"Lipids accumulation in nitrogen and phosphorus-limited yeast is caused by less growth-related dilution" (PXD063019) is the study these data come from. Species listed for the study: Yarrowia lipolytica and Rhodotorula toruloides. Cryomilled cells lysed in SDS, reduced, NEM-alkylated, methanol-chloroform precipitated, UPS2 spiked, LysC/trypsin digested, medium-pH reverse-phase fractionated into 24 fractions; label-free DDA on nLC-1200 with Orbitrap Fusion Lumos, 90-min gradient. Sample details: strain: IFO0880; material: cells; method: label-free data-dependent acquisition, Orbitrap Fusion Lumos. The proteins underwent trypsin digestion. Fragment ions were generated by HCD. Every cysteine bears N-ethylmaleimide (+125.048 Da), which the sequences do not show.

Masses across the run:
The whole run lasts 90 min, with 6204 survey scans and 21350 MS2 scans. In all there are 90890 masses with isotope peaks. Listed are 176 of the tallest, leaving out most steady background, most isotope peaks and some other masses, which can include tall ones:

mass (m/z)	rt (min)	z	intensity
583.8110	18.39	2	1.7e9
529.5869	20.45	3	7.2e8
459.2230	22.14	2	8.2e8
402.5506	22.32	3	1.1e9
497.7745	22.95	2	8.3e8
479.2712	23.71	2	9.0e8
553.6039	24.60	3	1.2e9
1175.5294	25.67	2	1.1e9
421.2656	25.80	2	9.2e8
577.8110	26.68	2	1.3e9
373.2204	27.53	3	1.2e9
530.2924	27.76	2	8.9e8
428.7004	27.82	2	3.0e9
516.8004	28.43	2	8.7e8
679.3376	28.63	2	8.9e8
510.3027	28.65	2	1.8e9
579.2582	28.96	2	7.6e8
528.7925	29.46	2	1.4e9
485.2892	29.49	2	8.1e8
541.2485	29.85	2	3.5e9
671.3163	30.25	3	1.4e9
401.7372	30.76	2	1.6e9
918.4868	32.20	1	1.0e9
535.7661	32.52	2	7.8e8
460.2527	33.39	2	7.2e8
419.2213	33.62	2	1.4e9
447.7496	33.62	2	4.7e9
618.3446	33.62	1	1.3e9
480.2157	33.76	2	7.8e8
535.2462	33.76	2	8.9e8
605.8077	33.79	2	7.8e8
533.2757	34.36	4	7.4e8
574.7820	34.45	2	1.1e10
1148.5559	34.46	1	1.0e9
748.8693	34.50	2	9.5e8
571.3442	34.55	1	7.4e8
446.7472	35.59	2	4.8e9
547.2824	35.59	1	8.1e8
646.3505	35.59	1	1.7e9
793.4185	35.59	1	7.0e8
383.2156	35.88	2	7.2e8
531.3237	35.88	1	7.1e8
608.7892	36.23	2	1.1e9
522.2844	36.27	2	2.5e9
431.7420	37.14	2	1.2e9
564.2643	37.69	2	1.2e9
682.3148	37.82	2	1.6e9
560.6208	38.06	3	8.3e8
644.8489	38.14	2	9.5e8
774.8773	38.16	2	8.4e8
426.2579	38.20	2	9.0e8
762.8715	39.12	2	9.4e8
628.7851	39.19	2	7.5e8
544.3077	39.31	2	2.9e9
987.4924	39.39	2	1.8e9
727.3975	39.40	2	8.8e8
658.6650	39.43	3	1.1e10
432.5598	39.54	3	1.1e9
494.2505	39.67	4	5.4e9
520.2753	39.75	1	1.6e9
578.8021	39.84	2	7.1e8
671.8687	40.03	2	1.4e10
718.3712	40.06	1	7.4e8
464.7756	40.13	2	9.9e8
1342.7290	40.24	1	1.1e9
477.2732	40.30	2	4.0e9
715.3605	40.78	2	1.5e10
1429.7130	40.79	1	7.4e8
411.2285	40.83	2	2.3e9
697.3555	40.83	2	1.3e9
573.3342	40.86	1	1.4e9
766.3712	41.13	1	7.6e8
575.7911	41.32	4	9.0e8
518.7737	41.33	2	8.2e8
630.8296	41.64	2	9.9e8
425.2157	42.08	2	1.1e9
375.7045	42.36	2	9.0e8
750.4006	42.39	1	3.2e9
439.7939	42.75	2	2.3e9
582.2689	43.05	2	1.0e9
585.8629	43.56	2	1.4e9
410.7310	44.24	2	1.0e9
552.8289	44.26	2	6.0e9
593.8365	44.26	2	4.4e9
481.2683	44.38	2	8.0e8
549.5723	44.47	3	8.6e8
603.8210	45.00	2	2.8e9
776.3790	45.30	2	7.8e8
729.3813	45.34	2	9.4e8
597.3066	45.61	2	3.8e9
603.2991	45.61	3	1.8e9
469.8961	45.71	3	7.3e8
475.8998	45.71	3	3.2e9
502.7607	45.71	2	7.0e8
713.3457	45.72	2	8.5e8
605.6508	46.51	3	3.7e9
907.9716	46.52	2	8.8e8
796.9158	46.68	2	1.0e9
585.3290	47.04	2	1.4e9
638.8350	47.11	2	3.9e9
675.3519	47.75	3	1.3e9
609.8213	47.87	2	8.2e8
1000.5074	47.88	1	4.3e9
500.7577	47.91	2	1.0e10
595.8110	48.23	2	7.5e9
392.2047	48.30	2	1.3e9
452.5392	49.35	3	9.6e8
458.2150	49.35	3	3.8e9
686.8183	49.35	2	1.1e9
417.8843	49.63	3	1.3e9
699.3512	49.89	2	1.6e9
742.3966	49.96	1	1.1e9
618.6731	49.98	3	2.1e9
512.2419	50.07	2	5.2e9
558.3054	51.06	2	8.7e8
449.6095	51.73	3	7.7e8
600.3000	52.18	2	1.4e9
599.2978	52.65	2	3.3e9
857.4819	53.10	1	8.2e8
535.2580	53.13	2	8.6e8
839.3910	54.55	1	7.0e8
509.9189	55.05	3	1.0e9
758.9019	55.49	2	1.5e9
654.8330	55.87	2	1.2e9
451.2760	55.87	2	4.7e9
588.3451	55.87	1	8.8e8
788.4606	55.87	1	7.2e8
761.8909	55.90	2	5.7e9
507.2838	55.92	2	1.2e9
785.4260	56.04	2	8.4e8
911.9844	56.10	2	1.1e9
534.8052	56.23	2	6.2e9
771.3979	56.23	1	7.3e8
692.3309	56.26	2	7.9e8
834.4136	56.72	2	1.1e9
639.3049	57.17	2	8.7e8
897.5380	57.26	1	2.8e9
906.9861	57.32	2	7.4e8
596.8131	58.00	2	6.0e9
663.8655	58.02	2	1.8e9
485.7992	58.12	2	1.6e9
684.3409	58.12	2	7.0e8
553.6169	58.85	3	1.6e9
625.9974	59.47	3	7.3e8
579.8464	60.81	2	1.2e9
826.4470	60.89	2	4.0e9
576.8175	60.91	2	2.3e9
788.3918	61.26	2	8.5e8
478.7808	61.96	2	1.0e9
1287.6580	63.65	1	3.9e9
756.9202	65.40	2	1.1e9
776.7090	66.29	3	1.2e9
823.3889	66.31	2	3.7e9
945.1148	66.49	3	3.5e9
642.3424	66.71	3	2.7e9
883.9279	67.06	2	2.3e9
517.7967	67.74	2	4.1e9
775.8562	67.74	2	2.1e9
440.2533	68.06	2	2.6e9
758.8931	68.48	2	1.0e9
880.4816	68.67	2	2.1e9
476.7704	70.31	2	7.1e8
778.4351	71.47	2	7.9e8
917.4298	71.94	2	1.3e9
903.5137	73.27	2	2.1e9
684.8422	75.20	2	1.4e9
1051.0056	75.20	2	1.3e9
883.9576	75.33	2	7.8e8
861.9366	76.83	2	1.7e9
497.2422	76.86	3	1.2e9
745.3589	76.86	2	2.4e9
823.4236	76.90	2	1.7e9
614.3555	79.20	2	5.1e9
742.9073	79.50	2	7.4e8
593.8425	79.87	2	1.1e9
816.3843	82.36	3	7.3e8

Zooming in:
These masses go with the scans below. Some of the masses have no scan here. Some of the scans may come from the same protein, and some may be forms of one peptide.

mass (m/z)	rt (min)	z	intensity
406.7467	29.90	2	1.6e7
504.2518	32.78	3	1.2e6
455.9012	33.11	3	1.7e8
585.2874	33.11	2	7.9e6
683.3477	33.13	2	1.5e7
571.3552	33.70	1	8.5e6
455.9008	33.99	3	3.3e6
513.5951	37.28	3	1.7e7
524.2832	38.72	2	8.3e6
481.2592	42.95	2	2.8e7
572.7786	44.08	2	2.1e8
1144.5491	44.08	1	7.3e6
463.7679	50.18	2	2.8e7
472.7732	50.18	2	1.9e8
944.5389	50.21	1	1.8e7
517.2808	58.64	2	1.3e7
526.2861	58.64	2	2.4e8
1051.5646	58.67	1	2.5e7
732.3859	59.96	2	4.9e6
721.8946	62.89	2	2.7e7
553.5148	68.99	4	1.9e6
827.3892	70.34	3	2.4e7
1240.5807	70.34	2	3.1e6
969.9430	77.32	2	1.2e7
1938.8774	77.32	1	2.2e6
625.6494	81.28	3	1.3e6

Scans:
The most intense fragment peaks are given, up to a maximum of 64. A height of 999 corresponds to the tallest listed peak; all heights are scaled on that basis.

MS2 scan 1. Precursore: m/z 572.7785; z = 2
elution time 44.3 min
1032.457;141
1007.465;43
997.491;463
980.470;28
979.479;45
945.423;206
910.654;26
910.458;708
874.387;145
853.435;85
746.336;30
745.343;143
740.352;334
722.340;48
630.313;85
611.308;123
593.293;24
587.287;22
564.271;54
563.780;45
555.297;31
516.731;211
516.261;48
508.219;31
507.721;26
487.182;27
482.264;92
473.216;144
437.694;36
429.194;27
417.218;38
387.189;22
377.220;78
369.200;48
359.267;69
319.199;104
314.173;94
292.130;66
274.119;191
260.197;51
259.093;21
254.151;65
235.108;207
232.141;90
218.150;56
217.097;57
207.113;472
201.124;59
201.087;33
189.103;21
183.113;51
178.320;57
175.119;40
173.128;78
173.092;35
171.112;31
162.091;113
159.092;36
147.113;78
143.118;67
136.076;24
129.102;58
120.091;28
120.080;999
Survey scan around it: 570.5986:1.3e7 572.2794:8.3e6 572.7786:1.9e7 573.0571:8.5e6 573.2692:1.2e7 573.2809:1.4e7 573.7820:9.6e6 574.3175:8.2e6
Candidate sequences:
  FSGLEEYTAK 99%
From: RHTO0S10e05644g1_1 (RHTO0S_10e05644g, A0A061BDV5)
Matched peaks: 147.113: y1+, 218.150: y2+, 319.199: y3+, 482.264: y4+, 611.308: y5+, 740.352: y6+, 853.435: y7+, 910.458: y8+, 997.491: y9+, 235.108: b2+, 292.130: b3+, 129.102: y1-H2O+, 201.124: y2-NH3+, 593.293: y5-H2O+, 722.340: y6-H2O+, 979.479: y9-H2O+, 980.470: y9-NH3+, 217.097: b2-H2O+, 274.119: b3-H2O+, 207.113: a2+, 563.780: p-H2O++, 564.271: p-NH3++, 143.118: GL-CO internal, 171.112: GL internal, 173.092: TA internal, 259.093: EE internal, 387.189: SGLE internal, 120.080: F immonium, 136.076: Y immonium

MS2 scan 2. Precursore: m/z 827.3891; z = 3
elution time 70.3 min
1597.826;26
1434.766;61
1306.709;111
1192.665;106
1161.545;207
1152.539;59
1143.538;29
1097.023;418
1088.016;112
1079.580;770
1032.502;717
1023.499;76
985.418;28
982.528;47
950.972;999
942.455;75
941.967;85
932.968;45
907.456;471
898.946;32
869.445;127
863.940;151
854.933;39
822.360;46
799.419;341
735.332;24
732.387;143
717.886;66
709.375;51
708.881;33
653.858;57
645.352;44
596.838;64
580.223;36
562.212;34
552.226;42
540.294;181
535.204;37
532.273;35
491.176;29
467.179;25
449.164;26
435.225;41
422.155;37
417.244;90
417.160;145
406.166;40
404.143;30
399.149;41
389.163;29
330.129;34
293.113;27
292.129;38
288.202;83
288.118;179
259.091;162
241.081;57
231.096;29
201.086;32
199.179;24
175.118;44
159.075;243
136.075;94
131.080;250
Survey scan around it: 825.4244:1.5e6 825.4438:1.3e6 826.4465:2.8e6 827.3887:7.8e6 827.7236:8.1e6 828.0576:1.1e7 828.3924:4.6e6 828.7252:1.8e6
Candidate sequences:
  SAEEYSSEYQNLPLHSLDELR 99%
From: Fms-interacting protein-domain containing protein (FGENESH: predicted gene_8.188, A0A0K3CIK1)
Matched peaks: 175.118: y1+, 288.202: y2+, 417.244: y3+, 532.273: y4+, 645.352: y5+, 732.387: y6+, 869.445: y7+, 435.225: y7++, 982.528: y8+, 1079.580: y9+, 540.294: y9++, 1192.665: y10+, 596.838: y10++, 1306.709: y11+, 653.858: y11++, 1434.766: y12+, 717.886: y12++, 1597.826: y13+, 799.419: y13++, 863.940: y14++, 907.456: y15++, 950.972: y16++, 1032.502: y17++, 1097.023: y18++, 1161.545: y19++, 159.075: b2+, 288.118: b3+, 417.160: b4+, 580.223: b5+, 708.881: y12-H2O++, 709.375: y12-NH3++, 854.933: y14-H2O++, 898.946: y15-NH3++, 941.967: y16-H2O++, 942.455: y16-NH3++, 1023.499: y17-H2O++, 1088.016: y18-H2O++, 1152.539: y19-H2O++, 399.149: b4-H2O+, 562.212: b5-H2O+, 131.080: a2+, 389.163: a4+, 552.226: a5+, 201.086: AE internal, 231.096: EE-CO internal, 241.081: EE-H2O internal, 259.091: EE internal, 292.129: YQ internal, 293.113: EY internal, 330.129: AEE internal, 404.143: EEY-H2O internal, 422.155: EEY internal, 467.179: EYSS internal, 136.075: Y immonium

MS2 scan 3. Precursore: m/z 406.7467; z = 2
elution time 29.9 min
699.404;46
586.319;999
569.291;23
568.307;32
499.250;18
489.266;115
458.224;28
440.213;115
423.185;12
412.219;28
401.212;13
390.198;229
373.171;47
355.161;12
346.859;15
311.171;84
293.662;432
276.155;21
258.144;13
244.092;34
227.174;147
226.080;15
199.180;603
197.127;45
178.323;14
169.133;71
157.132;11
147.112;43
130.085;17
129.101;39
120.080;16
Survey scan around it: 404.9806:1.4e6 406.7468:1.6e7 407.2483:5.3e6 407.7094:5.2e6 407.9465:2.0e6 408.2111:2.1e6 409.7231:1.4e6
Candidate sequences:
  ILPVNEK 99%
From: Ubiquitin carboxyl-terminal hydrolase (RHTO0S_19e00188g, A0A061BF51)
Matched peaks: 147.112: y1+, 276.155: y2+, 390.198: y3+, 489.266: y4+, 586.319: y5+, 293.662: y5++, 699.404: y6+, 227.174: b2+, 129.101: y1-H2O+, 130.085: y1-NH3+, 258.144: y2-H2O+, 373.171: y3-NH3+, 568.307: y5-H2O+, 569.291: y5-NH3+, 199.180: a2+, 169.133: PV-CO internal, 197.127: PV internal, 226.080: NE-H2O internal, 244.092: NE internal, 311.171: PVN internal, 440.213: PVNE internal

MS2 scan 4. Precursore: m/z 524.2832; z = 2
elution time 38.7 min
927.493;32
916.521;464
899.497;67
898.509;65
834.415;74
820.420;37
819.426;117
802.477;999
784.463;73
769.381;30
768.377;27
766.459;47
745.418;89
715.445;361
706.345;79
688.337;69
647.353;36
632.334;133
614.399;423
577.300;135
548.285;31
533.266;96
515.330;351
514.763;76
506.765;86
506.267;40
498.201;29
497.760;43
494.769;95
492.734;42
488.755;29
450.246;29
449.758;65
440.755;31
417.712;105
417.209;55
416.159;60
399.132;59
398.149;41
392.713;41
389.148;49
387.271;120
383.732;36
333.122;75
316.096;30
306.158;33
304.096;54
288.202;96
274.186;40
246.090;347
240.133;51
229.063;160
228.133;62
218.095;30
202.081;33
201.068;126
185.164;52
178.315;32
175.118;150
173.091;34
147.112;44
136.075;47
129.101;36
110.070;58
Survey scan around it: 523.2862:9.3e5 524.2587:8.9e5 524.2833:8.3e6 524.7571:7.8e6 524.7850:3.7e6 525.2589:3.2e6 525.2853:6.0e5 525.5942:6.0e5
Candidate sequences:
  MNSTVQVLR 99%
From: Ubiquitin carboxyl-terminal hydrolase (RHTO0S_19e00188g, A0A061BF51)
Matched peaks: 175.118: y1+, 288.202: y2+, 387.271: y3+, 515.330: y4+, 614.399: y5+, 715.445: y6+, 802.477: y7+, 916.521: y8+, 246.090: b2+, 333.122: b3+, 784.463: y7-H2O+, 898.509: y8-H2O+, 899.497: y8-NH3+, 449.758: y8-H2O++, 450.246: y8-NH3++, 229.063: b2-NH3+, 316.096: b3-NH3+, 416.159: b4-H2O+, 218.095: a2+, 202.081: NS internal, 228.133: VQ internal

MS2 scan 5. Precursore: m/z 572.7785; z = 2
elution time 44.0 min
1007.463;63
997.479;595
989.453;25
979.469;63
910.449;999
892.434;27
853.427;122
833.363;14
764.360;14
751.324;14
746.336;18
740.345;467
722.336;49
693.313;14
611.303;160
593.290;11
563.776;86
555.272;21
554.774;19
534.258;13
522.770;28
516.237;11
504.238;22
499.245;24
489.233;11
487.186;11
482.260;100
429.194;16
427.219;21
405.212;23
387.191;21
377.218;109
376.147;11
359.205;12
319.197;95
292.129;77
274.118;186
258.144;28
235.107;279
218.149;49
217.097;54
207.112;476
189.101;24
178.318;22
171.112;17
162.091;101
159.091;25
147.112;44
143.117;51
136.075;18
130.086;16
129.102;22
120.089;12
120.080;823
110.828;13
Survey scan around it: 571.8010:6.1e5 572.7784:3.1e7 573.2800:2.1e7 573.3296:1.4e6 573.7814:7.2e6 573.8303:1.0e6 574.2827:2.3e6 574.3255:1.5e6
The same precursor as scan 1 and at about the same time. Shared peaks include that scan's y2+, y3+, y4+, y5+, y6+, y7+, y8+ and y9+.
Candidate sequences:
  FSGLEEYTAK 99%
From: RHTO0S10e05644g1_1 (RHTO0S_10e05644g, A0A061BDV5)
Matched peaks: 147.112: y1+, 218.149: y2+, 319.197: y3+, 482.260: y4+, 611.303: y5+, 740.345: y6+, 853.427: y7+, 427.219: y7++, 910.449: y8+, 997.479: y9+, 499.245: y9++, 235.107: b2+, 292.129: b3+, 405.212: b4+, 534.258: b5+, 129.102: y1-H2O+, 130.086: y1-NH3+, 593.290: y5-H2O+, 722.336: y6-H2O+, 892.434: y8-H2O+, 979.469: y9-H2O+, 217.097: b2-H2O+, 274.118: b3-H2O+, 207.112: a2+, 377.218: a4+, 563.776: p-H2O++, 143.117: GL-CO internal, 171.112: GL internal, 258.144: SGL internal, 429.194: GLEE internal, 120.080: F immonium, 136.075: Y immonium

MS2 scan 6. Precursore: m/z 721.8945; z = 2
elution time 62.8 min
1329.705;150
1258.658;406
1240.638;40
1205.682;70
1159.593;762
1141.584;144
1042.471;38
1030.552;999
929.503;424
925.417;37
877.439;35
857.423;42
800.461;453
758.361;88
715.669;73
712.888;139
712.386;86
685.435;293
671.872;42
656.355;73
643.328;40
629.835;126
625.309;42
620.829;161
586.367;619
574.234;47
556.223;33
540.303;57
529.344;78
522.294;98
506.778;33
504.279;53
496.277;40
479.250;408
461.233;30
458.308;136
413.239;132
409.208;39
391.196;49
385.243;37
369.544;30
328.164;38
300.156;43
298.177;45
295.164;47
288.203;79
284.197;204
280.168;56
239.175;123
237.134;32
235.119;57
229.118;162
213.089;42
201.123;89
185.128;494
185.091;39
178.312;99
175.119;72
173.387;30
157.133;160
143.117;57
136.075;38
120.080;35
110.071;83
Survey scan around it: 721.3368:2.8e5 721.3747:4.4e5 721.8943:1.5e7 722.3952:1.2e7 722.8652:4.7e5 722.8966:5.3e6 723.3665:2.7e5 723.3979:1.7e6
Candidate sequences:
  IAVETEDVGAGILR 99%
From: t-SNARE coiled-coil homology domain-containing protein (AAT19DRAFT_9111, A0A2T0AJ58)
Matched peaks: 175.119: y1+, 288.203: y2+, 458.308: y4+, 529.344: y5+, 586.367: y6+, 685.435: y7+, 800.461: y8+, 929.503: y9+, 1030.552: y10+, 1159.593: y11+, 1258.658: y12+, 629.835: y12++, 1329.705: y13+, 185.128: b2+, 284.197: b3+, 413.239: b4+, 643.328: b6+, 758.361: b7+, 857.423: b8+, 506.778: y10-H2O++, 1141.584: y11-H2O+, 620.829: y12-H2O++, 496.277: b5-H2O+, 157.133: a2+, 385.243: a4+, 712.888: p-H2O++, 201.123: VE-CO internal, 229.118: VE internal, 300.156: AVE internal

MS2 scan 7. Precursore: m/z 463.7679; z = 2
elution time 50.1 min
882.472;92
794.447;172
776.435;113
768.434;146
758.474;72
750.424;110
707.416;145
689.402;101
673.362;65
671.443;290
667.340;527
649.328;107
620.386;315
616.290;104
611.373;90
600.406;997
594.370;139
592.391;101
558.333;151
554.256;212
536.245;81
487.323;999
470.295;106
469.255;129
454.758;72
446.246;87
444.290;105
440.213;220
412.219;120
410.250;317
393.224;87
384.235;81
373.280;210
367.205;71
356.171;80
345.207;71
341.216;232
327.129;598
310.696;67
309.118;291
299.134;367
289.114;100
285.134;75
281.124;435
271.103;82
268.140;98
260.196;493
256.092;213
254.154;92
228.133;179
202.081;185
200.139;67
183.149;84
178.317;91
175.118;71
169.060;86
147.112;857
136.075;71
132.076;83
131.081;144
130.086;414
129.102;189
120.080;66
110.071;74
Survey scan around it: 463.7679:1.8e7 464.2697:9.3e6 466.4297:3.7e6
Candidate sequences:
  [Glu->pyro-Glu]-EGSALNLIK 75%
  something unlisted 25%
From: Aconitate hydratase (Rt10032_c11g4609, A0A511KJN2), if the peptide is right
Matched peaks: 147.112: y1+, 260.196: y2+, 373.280: y3+, 487.323: y4+, 600.406: y5+, 671.443: y6+, 758.474: y7+, 169.060: b2+, 256.092: b3+, 327.129: b4+, 440.213: b5+, 554.256: b6+, 667.340: b7+, 129.102: y1-H2O+, 130.086: y1-NH3+, 470.295: y4-NH3+, 309.118: b4-H2O+, 536.245: b6-H2O+, 649.328: b7-H2O+, 299.134: a4+, 412.219: a5+, 454.758: p-H2O++, 200.139: LN-CO internal, 228.133: LN internal, 341.216: LNL internal

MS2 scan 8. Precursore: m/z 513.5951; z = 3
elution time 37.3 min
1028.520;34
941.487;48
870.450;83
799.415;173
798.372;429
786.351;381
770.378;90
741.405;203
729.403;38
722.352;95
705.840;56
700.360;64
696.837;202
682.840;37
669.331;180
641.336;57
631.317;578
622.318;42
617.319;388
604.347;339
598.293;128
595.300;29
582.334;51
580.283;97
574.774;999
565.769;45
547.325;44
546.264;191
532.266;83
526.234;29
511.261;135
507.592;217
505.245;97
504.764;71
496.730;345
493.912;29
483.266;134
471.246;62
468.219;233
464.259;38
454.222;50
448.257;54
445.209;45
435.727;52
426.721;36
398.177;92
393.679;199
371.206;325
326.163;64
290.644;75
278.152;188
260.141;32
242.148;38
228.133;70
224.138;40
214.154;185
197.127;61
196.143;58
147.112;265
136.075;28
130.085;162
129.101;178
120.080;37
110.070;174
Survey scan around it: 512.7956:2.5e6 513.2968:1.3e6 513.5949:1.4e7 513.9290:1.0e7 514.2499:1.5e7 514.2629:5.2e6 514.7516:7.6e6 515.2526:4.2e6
Candidate sequences:
  RN[Ammonia-loss]GSISAEHGVGIMK 70%
  something unlisted 30%
From: FAD-binding PCMH-type domain-containing protein (AAT19DRAFT_16643, A0A2T0A3Y0), if the peptide is right
Matched peaks: 147.112: y1+, 278.152: y2+, 448.257: y4+, 547.325: y5+, 604.347: y6+, 741.405: y7+, 371.206: y7++, 870.450: y8+, 435.727: y8++, 941.487: y9+, 471.246: y9++, 1028.520: y10+, 398.177: b4+, 511.261: b5+, 598.293: b6+, 669.331: b7+, 798.372: b8+, 468.219: b9++, 496.730: b10++, 546.264: b11++, 574.774: b12++, 631.317: b13++, 696.837: b14++, 129.101: y1-H2O+, 130.085: y1-NH3+, 260.141: y2-H2O+, 426.721: y8-H2O++, 682.840: y14-H2O++, 580.283: b6-H2O+, 290.644: b6-H2O++, 326.163: b7-H2O++, 565.769: b12-H2O++, 483.266: a5+, 641.336: a7+, 770.378: a8+, 507.592: p-H2O+++, 110.070: H immonium

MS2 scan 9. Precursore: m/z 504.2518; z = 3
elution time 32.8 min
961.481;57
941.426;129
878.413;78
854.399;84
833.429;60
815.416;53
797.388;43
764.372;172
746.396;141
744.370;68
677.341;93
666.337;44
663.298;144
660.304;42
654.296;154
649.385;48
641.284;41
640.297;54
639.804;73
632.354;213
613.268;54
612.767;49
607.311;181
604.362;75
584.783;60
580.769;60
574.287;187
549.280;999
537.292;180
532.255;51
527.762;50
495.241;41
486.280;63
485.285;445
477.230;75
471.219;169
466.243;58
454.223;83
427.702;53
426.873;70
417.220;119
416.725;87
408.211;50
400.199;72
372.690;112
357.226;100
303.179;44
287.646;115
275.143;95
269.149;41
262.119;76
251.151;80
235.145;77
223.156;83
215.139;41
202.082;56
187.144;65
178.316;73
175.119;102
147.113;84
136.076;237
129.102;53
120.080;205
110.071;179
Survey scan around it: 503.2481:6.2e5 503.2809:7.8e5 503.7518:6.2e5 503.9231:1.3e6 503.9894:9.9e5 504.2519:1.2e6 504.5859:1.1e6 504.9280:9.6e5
Candidate sequences:
  LTQNLSGMEPHQR 99%
From: Zn(2)-C6 fungal-type domain-containing protein (AAT19DRAFT_13257, A0A2T0AE02)
Matched peaks: 175.119: y1+, 303.179: y2+, 537.292: y4+, 269.149: y4++, 666.337: y5+, 854.399: y7+, 427.702: y7++, 941.426: y8+, 471.219: y8++, 527.762: y9++, 584.783: y10++, 215.139: b2+, 639.804: y11-H2O++, 640.297: y11-NH3++, 660.304: b12-NH3++, 187.144: a2+, 110.071: H immonium
Probably mixed in: RSLQFNSQPNYR (3+), giving 357.226: b3+, 485.285: b4+, 549.280: y4+, 632.354: b5+, 677.341: y5+, 746.396: b6+, 764.372: y6+, 833.429: b7+, 878.413: y7+

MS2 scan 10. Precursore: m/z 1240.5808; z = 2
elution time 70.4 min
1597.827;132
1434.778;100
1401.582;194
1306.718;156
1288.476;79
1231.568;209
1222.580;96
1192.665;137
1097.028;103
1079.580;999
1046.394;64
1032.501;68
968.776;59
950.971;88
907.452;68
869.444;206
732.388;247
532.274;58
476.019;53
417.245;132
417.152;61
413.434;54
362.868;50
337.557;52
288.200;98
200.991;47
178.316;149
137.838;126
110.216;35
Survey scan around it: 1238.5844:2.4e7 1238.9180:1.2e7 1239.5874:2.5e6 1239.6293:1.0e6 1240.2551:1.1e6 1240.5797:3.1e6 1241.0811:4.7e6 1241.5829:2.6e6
Same neutral mass as scan 2, at another charge and at about the same time. Shared peaks include scan 2's y10+, y11+, y12+, y13+, y15++, y16++, y17++ and y18++.
Candidate sequences:
  SAEEYSSEYQNLPLHSLDELR 99%
From: Fms-interacting protein-domain containing protein (FGENESH: predicted gene_8.188, A0A0K3CIK1)
Matched peaks: 288.200: y2+, 417.245: y3+, 532.274: y4+, 732.388: y6+, 869.444: y7+, 1079.580: y9+, 1192.665: y10+, 1306.718: y11+, 1434.778: y12+, 1597.827: y13+, 907.452: y15++, 950.971: y16++, 1032.501: y17++, 1097.028: y18++, 1046.394: b9+, 1401.582: b12+, 1231.568: p-H2O++

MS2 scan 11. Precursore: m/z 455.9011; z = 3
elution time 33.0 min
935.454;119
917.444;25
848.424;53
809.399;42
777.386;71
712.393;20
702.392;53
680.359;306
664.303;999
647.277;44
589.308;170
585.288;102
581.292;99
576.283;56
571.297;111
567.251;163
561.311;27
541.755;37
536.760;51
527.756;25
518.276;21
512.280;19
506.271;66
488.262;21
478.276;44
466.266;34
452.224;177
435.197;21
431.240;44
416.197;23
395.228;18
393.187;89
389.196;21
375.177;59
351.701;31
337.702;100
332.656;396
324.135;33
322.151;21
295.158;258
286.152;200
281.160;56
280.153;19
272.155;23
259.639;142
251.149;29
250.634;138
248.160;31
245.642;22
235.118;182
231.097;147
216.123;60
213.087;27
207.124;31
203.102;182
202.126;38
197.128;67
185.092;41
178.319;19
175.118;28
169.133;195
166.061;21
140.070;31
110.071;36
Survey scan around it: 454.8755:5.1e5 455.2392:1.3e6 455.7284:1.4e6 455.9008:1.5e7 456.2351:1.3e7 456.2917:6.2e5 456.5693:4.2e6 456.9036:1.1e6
Candidate sequences:
  PVPHSAIPDNYR 99%
From: FGENESH: predicted gene_3.195 protein (FGENESH: predicted gene_3.195, A0A0K3CAJ1)
Matched peaks: 175.118: y1+, 452.224: y3+, 567.251: y4+, 664.303: y5+, 332.656: y5++, 777.386: y6+, 389.196: y6++, 848.424: y7+, 935.454: y8+, 536.760: y9++, 585.288: y10++, 197.128: b2+, 431.240: b4+, 216.123: b4++, 518.276: b5+, 259.639: b5++, 589.308: b6+, 295.158: b6++, 702.392: b7+, 351.701: b7++, 435.197: y3-NH3+, 647.277: y5-NH3+, 917.444: y8-H2O+, 527.756: y9-H2O++, 576.283: y10-H2O++, 250.634: b5-H2O++, 571.297: b6-H2O+, 286.152: b6-H2O++, 169.133: a2+, 561.311: a6+, 185.092: PD-CO internal, 207.124: PH-CO internal, 213.087: PD internal, 235.118: PH internal, 322.151: PHS internal, 393.187: PHSA internal, 506.271: PHSAI internal, 110.071: H immonium
Probably mixed in: TEVDAFTK (2+), giving 231.097: b2+, 248.160: y2+, 395.228: y3+, 466.266: y4+, 581.292: y5+, 680.359: y6+, 809.399: y7+

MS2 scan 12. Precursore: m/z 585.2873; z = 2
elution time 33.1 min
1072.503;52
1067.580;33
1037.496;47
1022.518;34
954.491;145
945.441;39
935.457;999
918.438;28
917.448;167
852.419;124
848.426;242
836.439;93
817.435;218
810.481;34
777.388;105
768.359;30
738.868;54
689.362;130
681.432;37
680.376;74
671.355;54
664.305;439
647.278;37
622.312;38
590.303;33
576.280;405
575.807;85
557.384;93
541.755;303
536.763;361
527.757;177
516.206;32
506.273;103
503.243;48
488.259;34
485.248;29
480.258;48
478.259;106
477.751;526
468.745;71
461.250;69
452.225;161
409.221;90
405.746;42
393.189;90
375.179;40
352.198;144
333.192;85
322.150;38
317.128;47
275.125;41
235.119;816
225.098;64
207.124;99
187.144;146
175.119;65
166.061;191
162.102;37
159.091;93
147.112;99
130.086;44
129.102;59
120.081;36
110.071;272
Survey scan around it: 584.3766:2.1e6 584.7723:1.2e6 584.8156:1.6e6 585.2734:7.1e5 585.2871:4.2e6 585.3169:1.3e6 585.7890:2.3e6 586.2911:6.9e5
Relative to scan 11, the neutral mass is about 196.12 Da lighter. The two peak together, so the shorter may have broken off the longer in the ion source. Recurring here: that scan's y1+, y3+, y5+, y6+, y7+, y8+ and y9++. Moved by the same mass: that scan's b4+ to 235.119 (b2+ here), b5+ to 322.150 (b3+ here), b6+ to 393.189 (b4+ here), b7+ to 506.273 (b5+ here).
Candidate sequences:
  PHSAIPDNYR 99%
From: FGENESH: predicted gene_3.195 protein (FGENESH: predicted gene_3.195, A0A0K3CAJ1)
Matched peaks: 175.119: y1+, 452.225: y3+, 664.305: y5+, 777.388: y6+, 848.426: y7+, 935.457: y8+, 536.763: y9++, 235.119: b2+, 322.150: b3+, 393.189: b4+, 506.273: b5+, 647.278: y5-NH3+, 917.448: y8-H2O+, 918.438: y8-NH3+, 527.757: y9-H2O++, 375.179: b4-H2O+, 488.259: b5-H2O+, 207.124: a2+, 576.280: p-H2O++, 225.098: HS internal, 409.221: HSAI internal, 110.071: H immonium

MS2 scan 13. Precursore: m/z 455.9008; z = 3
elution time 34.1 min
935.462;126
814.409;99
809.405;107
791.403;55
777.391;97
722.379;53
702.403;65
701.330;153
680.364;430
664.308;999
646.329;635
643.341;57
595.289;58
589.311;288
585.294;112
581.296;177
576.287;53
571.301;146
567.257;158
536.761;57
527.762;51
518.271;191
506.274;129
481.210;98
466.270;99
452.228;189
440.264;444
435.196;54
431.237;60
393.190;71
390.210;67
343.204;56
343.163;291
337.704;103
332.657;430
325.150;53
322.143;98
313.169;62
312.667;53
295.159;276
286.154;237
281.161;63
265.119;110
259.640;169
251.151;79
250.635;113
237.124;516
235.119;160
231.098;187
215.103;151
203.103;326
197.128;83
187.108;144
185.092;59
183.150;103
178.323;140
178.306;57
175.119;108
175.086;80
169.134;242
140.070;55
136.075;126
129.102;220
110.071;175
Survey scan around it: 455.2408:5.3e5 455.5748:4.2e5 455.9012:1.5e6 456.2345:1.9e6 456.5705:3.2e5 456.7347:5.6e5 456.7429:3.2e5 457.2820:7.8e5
The same precursor as scan 11. The peaks in common include scan 11's y3+, y4+, y5+, y5++, y6+, y8+, y9++ and y10++.
Candidate sequences:
  PVPHSAIPDNYR 99%
From: FGENESH: predicted gene_3.195 protein (FGENESH: predicted gene_3.195, A0A0K3CAJ1)
Matched peaks: 175.119: y1+, 452.228: y3+, 567.257: y4+, 664.308: y5+, 332.657: y5++, 777.391: y6+, 935.462: y8+, 536.761: y9++, 585.294: y10++, 197.128: b2+, 431.237: b4+, 518.271: b5+, 259.640: b5++, 589.311: b6+, 295.159: b6++, 702.403: b7+, 435.196: y3-NH3+, 527.762: y9-H2O++, 576.287: y10-H2O++, 250.635: b5-H2O++, 571.301: b6-H2O+, 286.154: b6-H2O++, 169.134: a2+, 235.119: PH internal, 393.190: PHSA internal, 506.274: PHSAI internal, 110.071: H immonium, 136.075: Y immonium

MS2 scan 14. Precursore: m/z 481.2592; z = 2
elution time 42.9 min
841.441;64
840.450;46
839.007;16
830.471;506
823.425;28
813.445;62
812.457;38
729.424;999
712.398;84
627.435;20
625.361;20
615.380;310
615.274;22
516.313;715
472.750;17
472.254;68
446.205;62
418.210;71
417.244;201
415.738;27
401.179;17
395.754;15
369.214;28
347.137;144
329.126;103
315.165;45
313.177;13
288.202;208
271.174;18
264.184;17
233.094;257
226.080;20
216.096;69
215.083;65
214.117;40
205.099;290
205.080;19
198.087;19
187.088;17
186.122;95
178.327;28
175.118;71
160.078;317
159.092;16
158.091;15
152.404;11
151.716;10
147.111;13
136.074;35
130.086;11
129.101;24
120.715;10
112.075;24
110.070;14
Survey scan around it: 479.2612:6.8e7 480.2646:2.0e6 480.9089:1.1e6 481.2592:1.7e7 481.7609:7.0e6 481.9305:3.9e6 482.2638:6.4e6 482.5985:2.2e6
Candidate sequences:
  MTNVVELR 99%
From: RHTO0S10e06392g1_1 (RHTO0S_10e06392g, A0A061B727)
Matched peaks: 175.118: y1+, 288.202: y2+, 417.244: y3+, 516.313: y4+, 615.380: y5+, 729.424: y6+, 830.471: y7+, 415.738: y7++, 233.094: b2+, 347.137: b3+, 446.205: b4+, 158.091: y1-NH3+, 271.174: y2-NH3+, 712.398: y6-NH3+, 812.457: y7-H2O+, 813.445: y7-NH3+, 215.083: b2-H2O+, 329.126: b3-H2O+, 205.099: a2+, 418.210: a4+, 472.254: p-H2O++, 472.750: p-NH3++, 186.122: NV-CO internal, 198.087: TN-H2O internal, 214.117: NV internal, 216.096: TN internal, 315.165: TNV internal

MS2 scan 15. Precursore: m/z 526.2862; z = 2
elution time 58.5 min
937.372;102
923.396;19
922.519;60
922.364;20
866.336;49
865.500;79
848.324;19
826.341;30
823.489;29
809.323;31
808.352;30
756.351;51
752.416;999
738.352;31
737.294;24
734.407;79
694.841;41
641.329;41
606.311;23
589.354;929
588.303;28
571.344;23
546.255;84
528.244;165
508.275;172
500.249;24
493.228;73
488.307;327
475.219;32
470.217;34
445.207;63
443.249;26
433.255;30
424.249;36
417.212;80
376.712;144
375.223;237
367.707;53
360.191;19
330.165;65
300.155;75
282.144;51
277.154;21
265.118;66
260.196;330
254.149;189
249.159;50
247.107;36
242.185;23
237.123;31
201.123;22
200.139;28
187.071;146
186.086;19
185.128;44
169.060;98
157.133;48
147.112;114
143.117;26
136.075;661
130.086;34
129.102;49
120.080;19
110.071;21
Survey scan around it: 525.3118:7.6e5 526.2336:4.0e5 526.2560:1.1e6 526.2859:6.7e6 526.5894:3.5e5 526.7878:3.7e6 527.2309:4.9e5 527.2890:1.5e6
Candidate sequences:
  EGIYTIDLK 99%
From: SCP2 sterol-binding domain containing protein (Rt10032_c06g2874, A0A511KER3)
Matched peaks: 147.112: y1+, 260.196: y2+, 375.223: y3+, 488.307: y4+, 589.354: y5+, 752.416: y6+, 376.712: y6++, 865.500: y7+, 433.255: y7++, 922.519: y8+, 187.071: b2+, 300.155: b3+, 129.102: y1-H2O+, 130.086: y1-NH3+, 242.185: y2-H2O+, 571.344: y5-H2O+, 734.407: y6-H2O+, 367.707: y6-H2O++, 424.249: y7-H2O++, 169.060: b2-H2O+, 282.144: b3-H2O+, 445.207: b4-H2O+, 546.255: b5-H2O+, 237.123: YT-CO internal, 247.107: YT-H2O internal, 249.159: IY-CO internal, 265.118: YT internal, 277.154: IY internal, 330.165: TID internal, 443.249: TIDL internal, 493.228: YTID internal, 136.075: Y immonium

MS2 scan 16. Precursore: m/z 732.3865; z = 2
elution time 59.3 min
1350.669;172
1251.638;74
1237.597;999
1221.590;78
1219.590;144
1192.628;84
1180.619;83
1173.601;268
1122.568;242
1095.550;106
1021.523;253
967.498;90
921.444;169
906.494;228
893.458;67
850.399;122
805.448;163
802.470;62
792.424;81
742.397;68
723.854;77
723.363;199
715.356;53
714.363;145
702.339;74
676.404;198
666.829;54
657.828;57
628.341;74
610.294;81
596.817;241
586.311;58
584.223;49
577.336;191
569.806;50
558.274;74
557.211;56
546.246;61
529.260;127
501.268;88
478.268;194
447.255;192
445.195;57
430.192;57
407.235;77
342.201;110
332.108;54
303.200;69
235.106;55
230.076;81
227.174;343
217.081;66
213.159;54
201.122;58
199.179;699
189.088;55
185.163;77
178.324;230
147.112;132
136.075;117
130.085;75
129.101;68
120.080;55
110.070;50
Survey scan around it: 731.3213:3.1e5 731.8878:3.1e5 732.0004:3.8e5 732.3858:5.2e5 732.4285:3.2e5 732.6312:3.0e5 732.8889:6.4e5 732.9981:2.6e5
Candidate sequences:
  ILDTDTEVVAM[Oxidation]IK 99%
From: Aconitate hydratase (Rt10032_c11g4609, A0A511KJN2)
Matched peaks: 147.112: y1+, 407.235: y3+, 478.268: y4+, 577.336: y5+, 676.404: y6+, 805.448: y7+, 906.494: y8+, 1021.523: y9+, 1122.568: y10+, 1237.597: y11+, 1350.669: y12+, 227.174: b2+, 342.201: b3+, 558.274: b5+, 129.101: y1-H2O+, 130.085: y1-NH3+, 1173.601: y11-CH4SO+, 1219.590: y11-H2O+, 610.294: y11-H2O++, 666.829: y12-H2O++, 199.179: a2+, 189.088: DT-CO internal, 217.081: DT internal, 332.108: DTD internal, 445.195: LDTD internal

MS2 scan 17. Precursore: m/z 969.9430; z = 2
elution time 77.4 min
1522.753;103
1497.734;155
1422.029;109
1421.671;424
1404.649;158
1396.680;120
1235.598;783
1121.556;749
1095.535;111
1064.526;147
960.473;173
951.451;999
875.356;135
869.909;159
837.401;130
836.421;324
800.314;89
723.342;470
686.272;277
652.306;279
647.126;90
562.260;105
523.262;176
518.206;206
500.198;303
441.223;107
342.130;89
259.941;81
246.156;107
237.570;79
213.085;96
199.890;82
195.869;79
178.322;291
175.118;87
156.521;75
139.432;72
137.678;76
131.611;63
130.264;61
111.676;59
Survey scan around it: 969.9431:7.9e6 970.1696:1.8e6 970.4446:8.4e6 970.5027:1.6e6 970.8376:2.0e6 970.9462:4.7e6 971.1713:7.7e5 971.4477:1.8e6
Candidate sequences:
  [Acetyl]-TSEGTWNGIDLAENYAR 99%
From: FGENESH: predicted gene_11.38 protein (FGENESH: predicted gene_11.38, A0A0K3CR49)
Matched peaks: 175.118: y1+, 246.156: y2+, 523.262: y4+, 652.306: y5+, 723.342: y6+, 836.421: y7+, 951.451: y8+, 1064.526: y9+, 1121.556: y10+, 1235.598: y11+, 1421.671: y12+, 1522.753: y13+, 518.206: b5+, 875.356: b8+, 1404.649: y12-NH3+, 213.085: b2-H2O+, 342.130: b3-H2O+, 500.198: b5-H2O+, 686.272: b6-H2O+, 800.314: b7-H2O+

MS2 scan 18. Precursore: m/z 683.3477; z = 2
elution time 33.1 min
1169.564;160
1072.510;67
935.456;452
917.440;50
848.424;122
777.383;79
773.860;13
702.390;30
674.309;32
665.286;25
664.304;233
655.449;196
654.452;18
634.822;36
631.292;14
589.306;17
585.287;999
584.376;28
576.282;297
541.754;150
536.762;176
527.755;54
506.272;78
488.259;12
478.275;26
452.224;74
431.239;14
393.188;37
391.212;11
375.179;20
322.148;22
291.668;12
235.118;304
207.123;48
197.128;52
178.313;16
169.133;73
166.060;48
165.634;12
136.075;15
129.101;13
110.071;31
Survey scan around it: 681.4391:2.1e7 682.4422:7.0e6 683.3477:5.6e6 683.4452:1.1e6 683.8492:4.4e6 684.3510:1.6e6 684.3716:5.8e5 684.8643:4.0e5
Same neutral mass as scan 13, in a different charge state. Recurring here: scan 13's b6+, b7+, y3+, y5+, y6+, y8+, y9++ and y10++.
Candidate sequences:
  PVPHSAIPDNYR 99%
From: FGENESH: predicted gene_3.195 protein (FGENESH: predicted gene_3.195, A0A0K3CAJ1)
Matched peaks: 452.224: y3+, 664.304: y5+, 777.383: y6+, 848.424: y7+, 935.456: y8+, 1072.510: y9+, 536.762: y9++, 1169.564: y10+, 585.287: y10++, 634.822: y11++, 197.128: b2+, 431.239: b4+, 589.306: b6+, 702.390: b7+, 917.440: y8-H2O+, 527.755: y9-H2O++, 576.282: y10-H2O++, 169.133: a2+, 207.123: PH-CO internal, 235.118: PH internal, 322.148: PHS internal, 393.188: PHSA internal, 506.272: PHSAI internal, 110.071: H immonium, 136.075: Y immonium

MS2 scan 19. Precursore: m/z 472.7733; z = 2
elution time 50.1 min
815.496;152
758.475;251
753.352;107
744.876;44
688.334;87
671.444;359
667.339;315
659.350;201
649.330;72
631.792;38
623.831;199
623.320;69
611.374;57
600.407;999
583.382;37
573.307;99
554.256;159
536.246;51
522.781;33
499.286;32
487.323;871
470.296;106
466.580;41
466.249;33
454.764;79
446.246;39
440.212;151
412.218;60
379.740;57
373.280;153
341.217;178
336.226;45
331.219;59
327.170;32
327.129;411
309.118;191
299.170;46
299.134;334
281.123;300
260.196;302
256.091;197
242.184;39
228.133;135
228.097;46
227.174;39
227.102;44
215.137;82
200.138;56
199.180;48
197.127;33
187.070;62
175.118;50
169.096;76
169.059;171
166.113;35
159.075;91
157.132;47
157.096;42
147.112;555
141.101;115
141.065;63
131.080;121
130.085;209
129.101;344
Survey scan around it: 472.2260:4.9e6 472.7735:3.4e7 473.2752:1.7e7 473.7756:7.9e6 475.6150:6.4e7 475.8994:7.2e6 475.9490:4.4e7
Candidate sequences:
  EGSALNLIK 99%
From: Aconitate hydratase (Rt10032_c11g4609, A0A511KJN2)
Matched peaks: 147.112: y1+, 260.196: y2+, 373.280: y3+, 487.323: y4+, 600.407: y5+, 671.444: y6+, 336.226: y6++, 758.475: y7+, 379.740: y7++, 815.496: y8+, 187.070: b2+, 129.101: y1-H2O+, 130.085: y1-NH3+, 242.184: y2-H2O+, 470.296: y4-NH3+, 583.382: y5-NH3+, 169.059: b2-H2O+, 256.091: b3-H2O+, 327.129: b4-H2O+, 440.212: b5-H2O+, 554.256: b6-H2O+, 667.339: b7-H2O+, 159.075: a2+, 199.180: LI-CO internal, 200.138: LN-CO internal, 227.174: LI internal, 228.133: LN internal, 299.170: ALN internal, 341.217: LNL internal

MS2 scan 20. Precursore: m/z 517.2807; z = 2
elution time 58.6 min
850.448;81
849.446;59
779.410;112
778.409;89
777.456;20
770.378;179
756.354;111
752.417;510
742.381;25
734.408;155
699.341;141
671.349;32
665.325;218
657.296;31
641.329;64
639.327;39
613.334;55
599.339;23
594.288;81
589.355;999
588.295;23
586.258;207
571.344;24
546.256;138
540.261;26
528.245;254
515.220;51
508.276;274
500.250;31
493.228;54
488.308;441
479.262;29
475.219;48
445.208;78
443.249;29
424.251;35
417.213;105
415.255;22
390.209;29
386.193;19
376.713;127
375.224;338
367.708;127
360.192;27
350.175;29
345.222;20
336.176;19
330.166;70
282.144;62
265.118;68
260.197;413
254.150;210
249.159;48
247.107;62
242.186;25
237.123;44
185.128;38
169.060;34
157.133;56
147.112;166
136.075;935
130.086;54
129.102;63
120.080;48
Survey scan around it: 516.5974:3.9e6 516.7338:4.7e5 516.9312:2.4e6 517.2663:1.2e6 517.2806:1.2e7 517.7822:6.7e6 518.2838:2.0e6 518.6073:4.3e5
Against scan 15, the neutral mass is about 18.01 Da lighter. Shared peaks include that scan's y1+, y2+, y3+, y4+, y5+, y6+ and y6++. Moved by the same mass: scan 15's b2+ to 169.060, b3+ to 282.144.
Candidate sequences:
  [Glu->pyro-Glu]-EGIYTIDLK 75%
  something unlisted 25%
From: SCP2 sterol-binding domain containing protein (Rt10032_c06g2874, A0A511KER3), if the peptide is right
Matched peaks: 147.112: y1+, 260.197: y2+, 375.224: y3+, 488.308: y4+, 589.355: y5+, 752.417: y6+, 376.713: y6++, 169.060: b2+, 282.144: b3+, 445.208: b4+, 546.256: b5+, 129.102: y1-H2O+, 130.086: y1-NH3+, 242.186: y2-H2O+, 571.344: y5-H2O+, 734.408: y6-H2O+, 367.708: y6-H2O++, 424.251: y7-H2O++, 528.245: b5-H2O+, 641.329: b6-H2O+, 756.354: b7-H2O+, 254.150: a3+, 417.213: a4+, 508.276: p-H2O++, 237.123: YT-CO internal, 247.107: YT-H2O internal, 265.118: YT internal, 330.166: TID internal, 443.249: TIDL internal, 493.228: YTID internal, 136.075: Y immonium

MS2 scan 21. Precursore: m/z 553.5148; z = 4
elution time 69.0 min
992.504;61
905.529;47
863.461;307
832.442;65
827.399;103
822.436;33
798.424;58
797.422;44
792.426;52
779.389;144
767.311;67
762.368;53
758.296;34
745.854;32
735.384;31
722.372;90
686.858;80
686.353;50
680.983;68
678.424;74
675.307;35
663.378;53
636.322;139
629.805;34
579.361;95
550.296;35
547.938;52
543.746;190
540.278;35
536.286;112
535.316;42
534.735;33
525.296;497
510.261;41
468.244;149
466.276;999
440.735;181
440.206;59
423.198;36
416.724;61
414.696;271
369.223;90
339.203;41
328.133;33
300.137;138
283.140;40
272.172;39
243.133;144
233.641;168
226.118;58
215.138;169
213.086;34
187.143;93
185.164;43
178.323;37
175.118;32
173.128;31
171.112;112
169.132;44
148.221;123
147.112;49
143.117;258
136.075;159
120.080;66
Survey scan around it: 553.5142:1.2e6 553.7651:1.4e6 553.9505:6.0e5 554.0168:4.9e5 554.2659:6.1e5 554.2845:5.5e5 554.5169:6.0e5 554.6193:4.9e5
Candidate sequences: no confident match

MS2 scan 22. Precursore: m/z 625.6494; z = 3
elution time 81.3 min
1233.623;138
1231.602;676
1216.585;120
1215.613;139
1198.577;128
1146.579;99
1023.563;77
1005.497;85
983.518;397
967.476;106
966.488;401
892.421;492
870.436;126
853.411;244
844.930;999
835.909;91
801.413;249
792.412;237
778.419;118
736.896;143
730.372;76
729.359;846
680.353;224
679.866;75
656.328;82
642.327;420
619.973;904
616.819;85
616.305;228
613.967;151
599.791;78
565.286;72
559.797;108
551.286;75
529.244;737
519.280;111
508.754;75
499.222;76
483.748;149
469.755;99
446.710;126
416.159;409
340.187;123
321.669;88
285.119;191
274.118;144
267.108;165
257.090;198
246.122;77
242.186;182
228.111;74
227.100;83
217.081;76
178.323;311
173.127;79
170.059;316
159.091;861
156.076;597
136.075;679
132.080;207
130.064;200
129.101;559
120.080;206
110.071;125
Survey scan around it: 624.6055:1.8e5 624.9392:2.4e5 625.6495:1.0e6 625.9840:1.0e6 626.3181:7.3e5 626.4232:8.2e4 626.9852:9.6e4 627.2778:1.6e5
Candidate sequences:
  WSELKPEIYSIIMEH 99%
From: Aconitate hydratase (Rt10032_c11g4609, A0A511KJN2)
Matched peaks: 156.076: y1+, 285.119: y2+, 416.159: y3+, 529.244: y4+, 642.327: y5+, 321.669: y5++, 729.359: y6+, 892.421: y7+, 446.710: y7++, 1005.497: y8+, 1231.602: y10+, 616.305: y10++, 680.353: y11++, 736.896: y12++, 801.413: y13++, 844.930: y14++, 274.118: b2+, 870.436: b7+, 983.518: b8+, 1146.579: b9+, 1233.623: b10+, 267.108: y2-H2O+, 792.412: y13-H2O++, 853.411: b7-NH3+, 966.488: b8-NH3+, 483.748: b8-NH3++, 565.286: b9-NH3++, 1215.613: b10-H2O+, 1216.585: b10-NH3+, 246.122: a2+, 619.973: p-NH3+++, 217.081: SE internal, 227.100: PE internal, 242.186: LK internal, 340.187: PEI internal, 110.071: H immonium, 136.075: Y immonium, 159.091: W immonium

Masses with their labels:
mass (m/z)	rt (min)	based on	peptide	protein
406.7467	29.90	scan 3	ILPVNEK	Ubiquitin carboxyl-terminal hydrolase (A0A061BF51)
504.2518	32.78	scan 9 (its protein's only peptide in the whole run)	LTQNLSGMEPHQR	Zn(2)-C6 fungal-type domain-containing protein (A0A2T0AE02) (rests on one peptide)
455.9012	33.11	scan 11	PVPHSAIPDNYR	FGENESH: predicted gene_3.195 protein (A0A0K3CAJ1)
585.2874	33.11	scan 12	PHSAIPDNYR	FGENESH: predicted gene_3.195 protein (A0A0K3CAJ1)
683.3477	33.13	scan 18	PVPHSAIPDNYR	FGENESH: predicted gene_3.195 protein (A0A0K3CAJ1)
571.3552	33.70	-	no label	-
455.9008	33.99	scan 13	PVPHSAIPDNYR	FGENESH: predicted gene_3.195 protein (A0A0K3CAJ1)
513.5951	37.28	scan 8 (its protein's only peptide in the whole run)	RN[Ammonia-loss]GSISAEHGVGIMK (uncertain)	FAD-binding PCMH-type domain-containing protein (A0A2T0A3Y0), if the peptide is right (rests on one peptide)
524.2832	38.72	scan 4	MNSTVQVLR	Ubiquitin carboxyl-terminal hydrolase (A0A061BF51)
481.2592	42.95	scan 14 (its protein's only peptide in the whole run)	MTNVVELR	RHTO0S10e06392g1_1 (A0A061B727) (rests on one peptide)
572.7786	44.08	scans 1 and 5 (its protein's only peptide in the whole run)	FSGLEEYTAK	RHTO0S10e05644g1_1 (A0A061BDV5) (rests on one peptide)
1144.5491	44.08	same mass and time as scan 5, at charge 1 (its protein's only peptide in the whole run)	FSGLEEYTAK	RHTO0S10e05644g1_1 (A0A061BDV5) (rests on one peptide)
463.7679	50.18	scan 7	[Glu->pyro-Glu]-EGSALNLIK (uncertain)	Aconitate hydratase (A0A511KJN2), if the peptide is right
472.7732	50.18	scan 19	EGSALNLIK	Aconitate hydratase (A0A511KJN2)
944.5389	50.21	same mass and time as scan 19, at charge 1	EGSALNLIK	Aconitate hydratase (A0A511KJN2)
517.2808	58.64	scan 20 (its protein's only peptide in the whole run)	[Glu->pyro-Glu]-EGIYTIDLK (uncertain)	SCP2 sterol-binding domain containing protein (A0A511KER3), if the peptide is right (rests on one peptide)
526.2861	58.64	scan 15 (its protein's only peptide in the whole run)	EGIYTIDLK	SCP2 sterol-binding domain containing protein (A0A511KER3) (rests on one peptide)
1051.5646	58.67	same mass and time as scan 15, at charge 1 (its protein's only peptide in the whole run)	EGIYTIDLK	SCP2 sterol-binding domain containing protein (A0A511KER3) (rests on one peptide)
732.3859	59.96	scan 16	ILDTDTEVVAM[Oxidation]IK	Aconitate hydratase (A0A511KJN2)
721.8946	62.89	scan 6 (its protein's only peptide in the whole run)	IAVETEDVGAGILR	t-SNARE coiled-coil homology domain-containing protein (A0A2T0AJ58) (rests on one peptide)
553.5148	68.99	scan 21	no label	-
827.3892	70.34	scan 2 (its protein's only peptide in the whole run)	SAEEYSSEYQNLPLHSLDELR	Fms-interacting protein-domain containing protein (A0A0K3CIK1) (rests on one peptide)
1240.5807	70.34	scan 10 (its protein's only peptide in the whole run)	SAEEYSSEYQNLPLHSLDELR	Fms-interacting protein-domain containing protein (A0A0K3CIK1) (rests on one peptide)
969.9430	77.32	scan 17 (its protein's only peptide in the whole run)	[Acetyl]-TSEGTWNGIDLAENYAR	FGENESH: predicted gene_11.38 protein (A0A0K3CR49) (rests on one peptide)
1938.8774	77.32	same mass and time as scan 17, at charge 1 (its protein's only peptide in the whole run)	[Acetyl]-TSEGTWNGIDLAENYAR	FGENESH: predicted gene_11.38 protein (A0A0K3CR49) (rests on one peptide)
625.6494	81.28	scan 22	WSELKPEIYSIIMEH	Aconitate hydratase (A0A511KJN2)

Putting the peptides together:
- Scans 3 and 4: 2 peptides of Ubiquitin carboxyl-terminal hydrolase (RHTO0S_19e00188g, A0A061BF51). These scans cover residues 117-125 and 345-351 of its 533 residues.
- Scans 11, 12, 13 and 18: 2 peptides of FGENESH: predicted gene_3.195 protein (FGENESH: predicted gene_3.195, A0A0K3CAJ1). These scans cover residues 2-13 of its 81 residues.
- Scans 16, 19 and 22: 3 peptides of Aconitate hydratase (Rt10032_c11g4609, A0A511KJN2). These scans cover residues 147-161, 182-194 and 1064-1072 of its 1083 residues. Scan 7 may belong here too.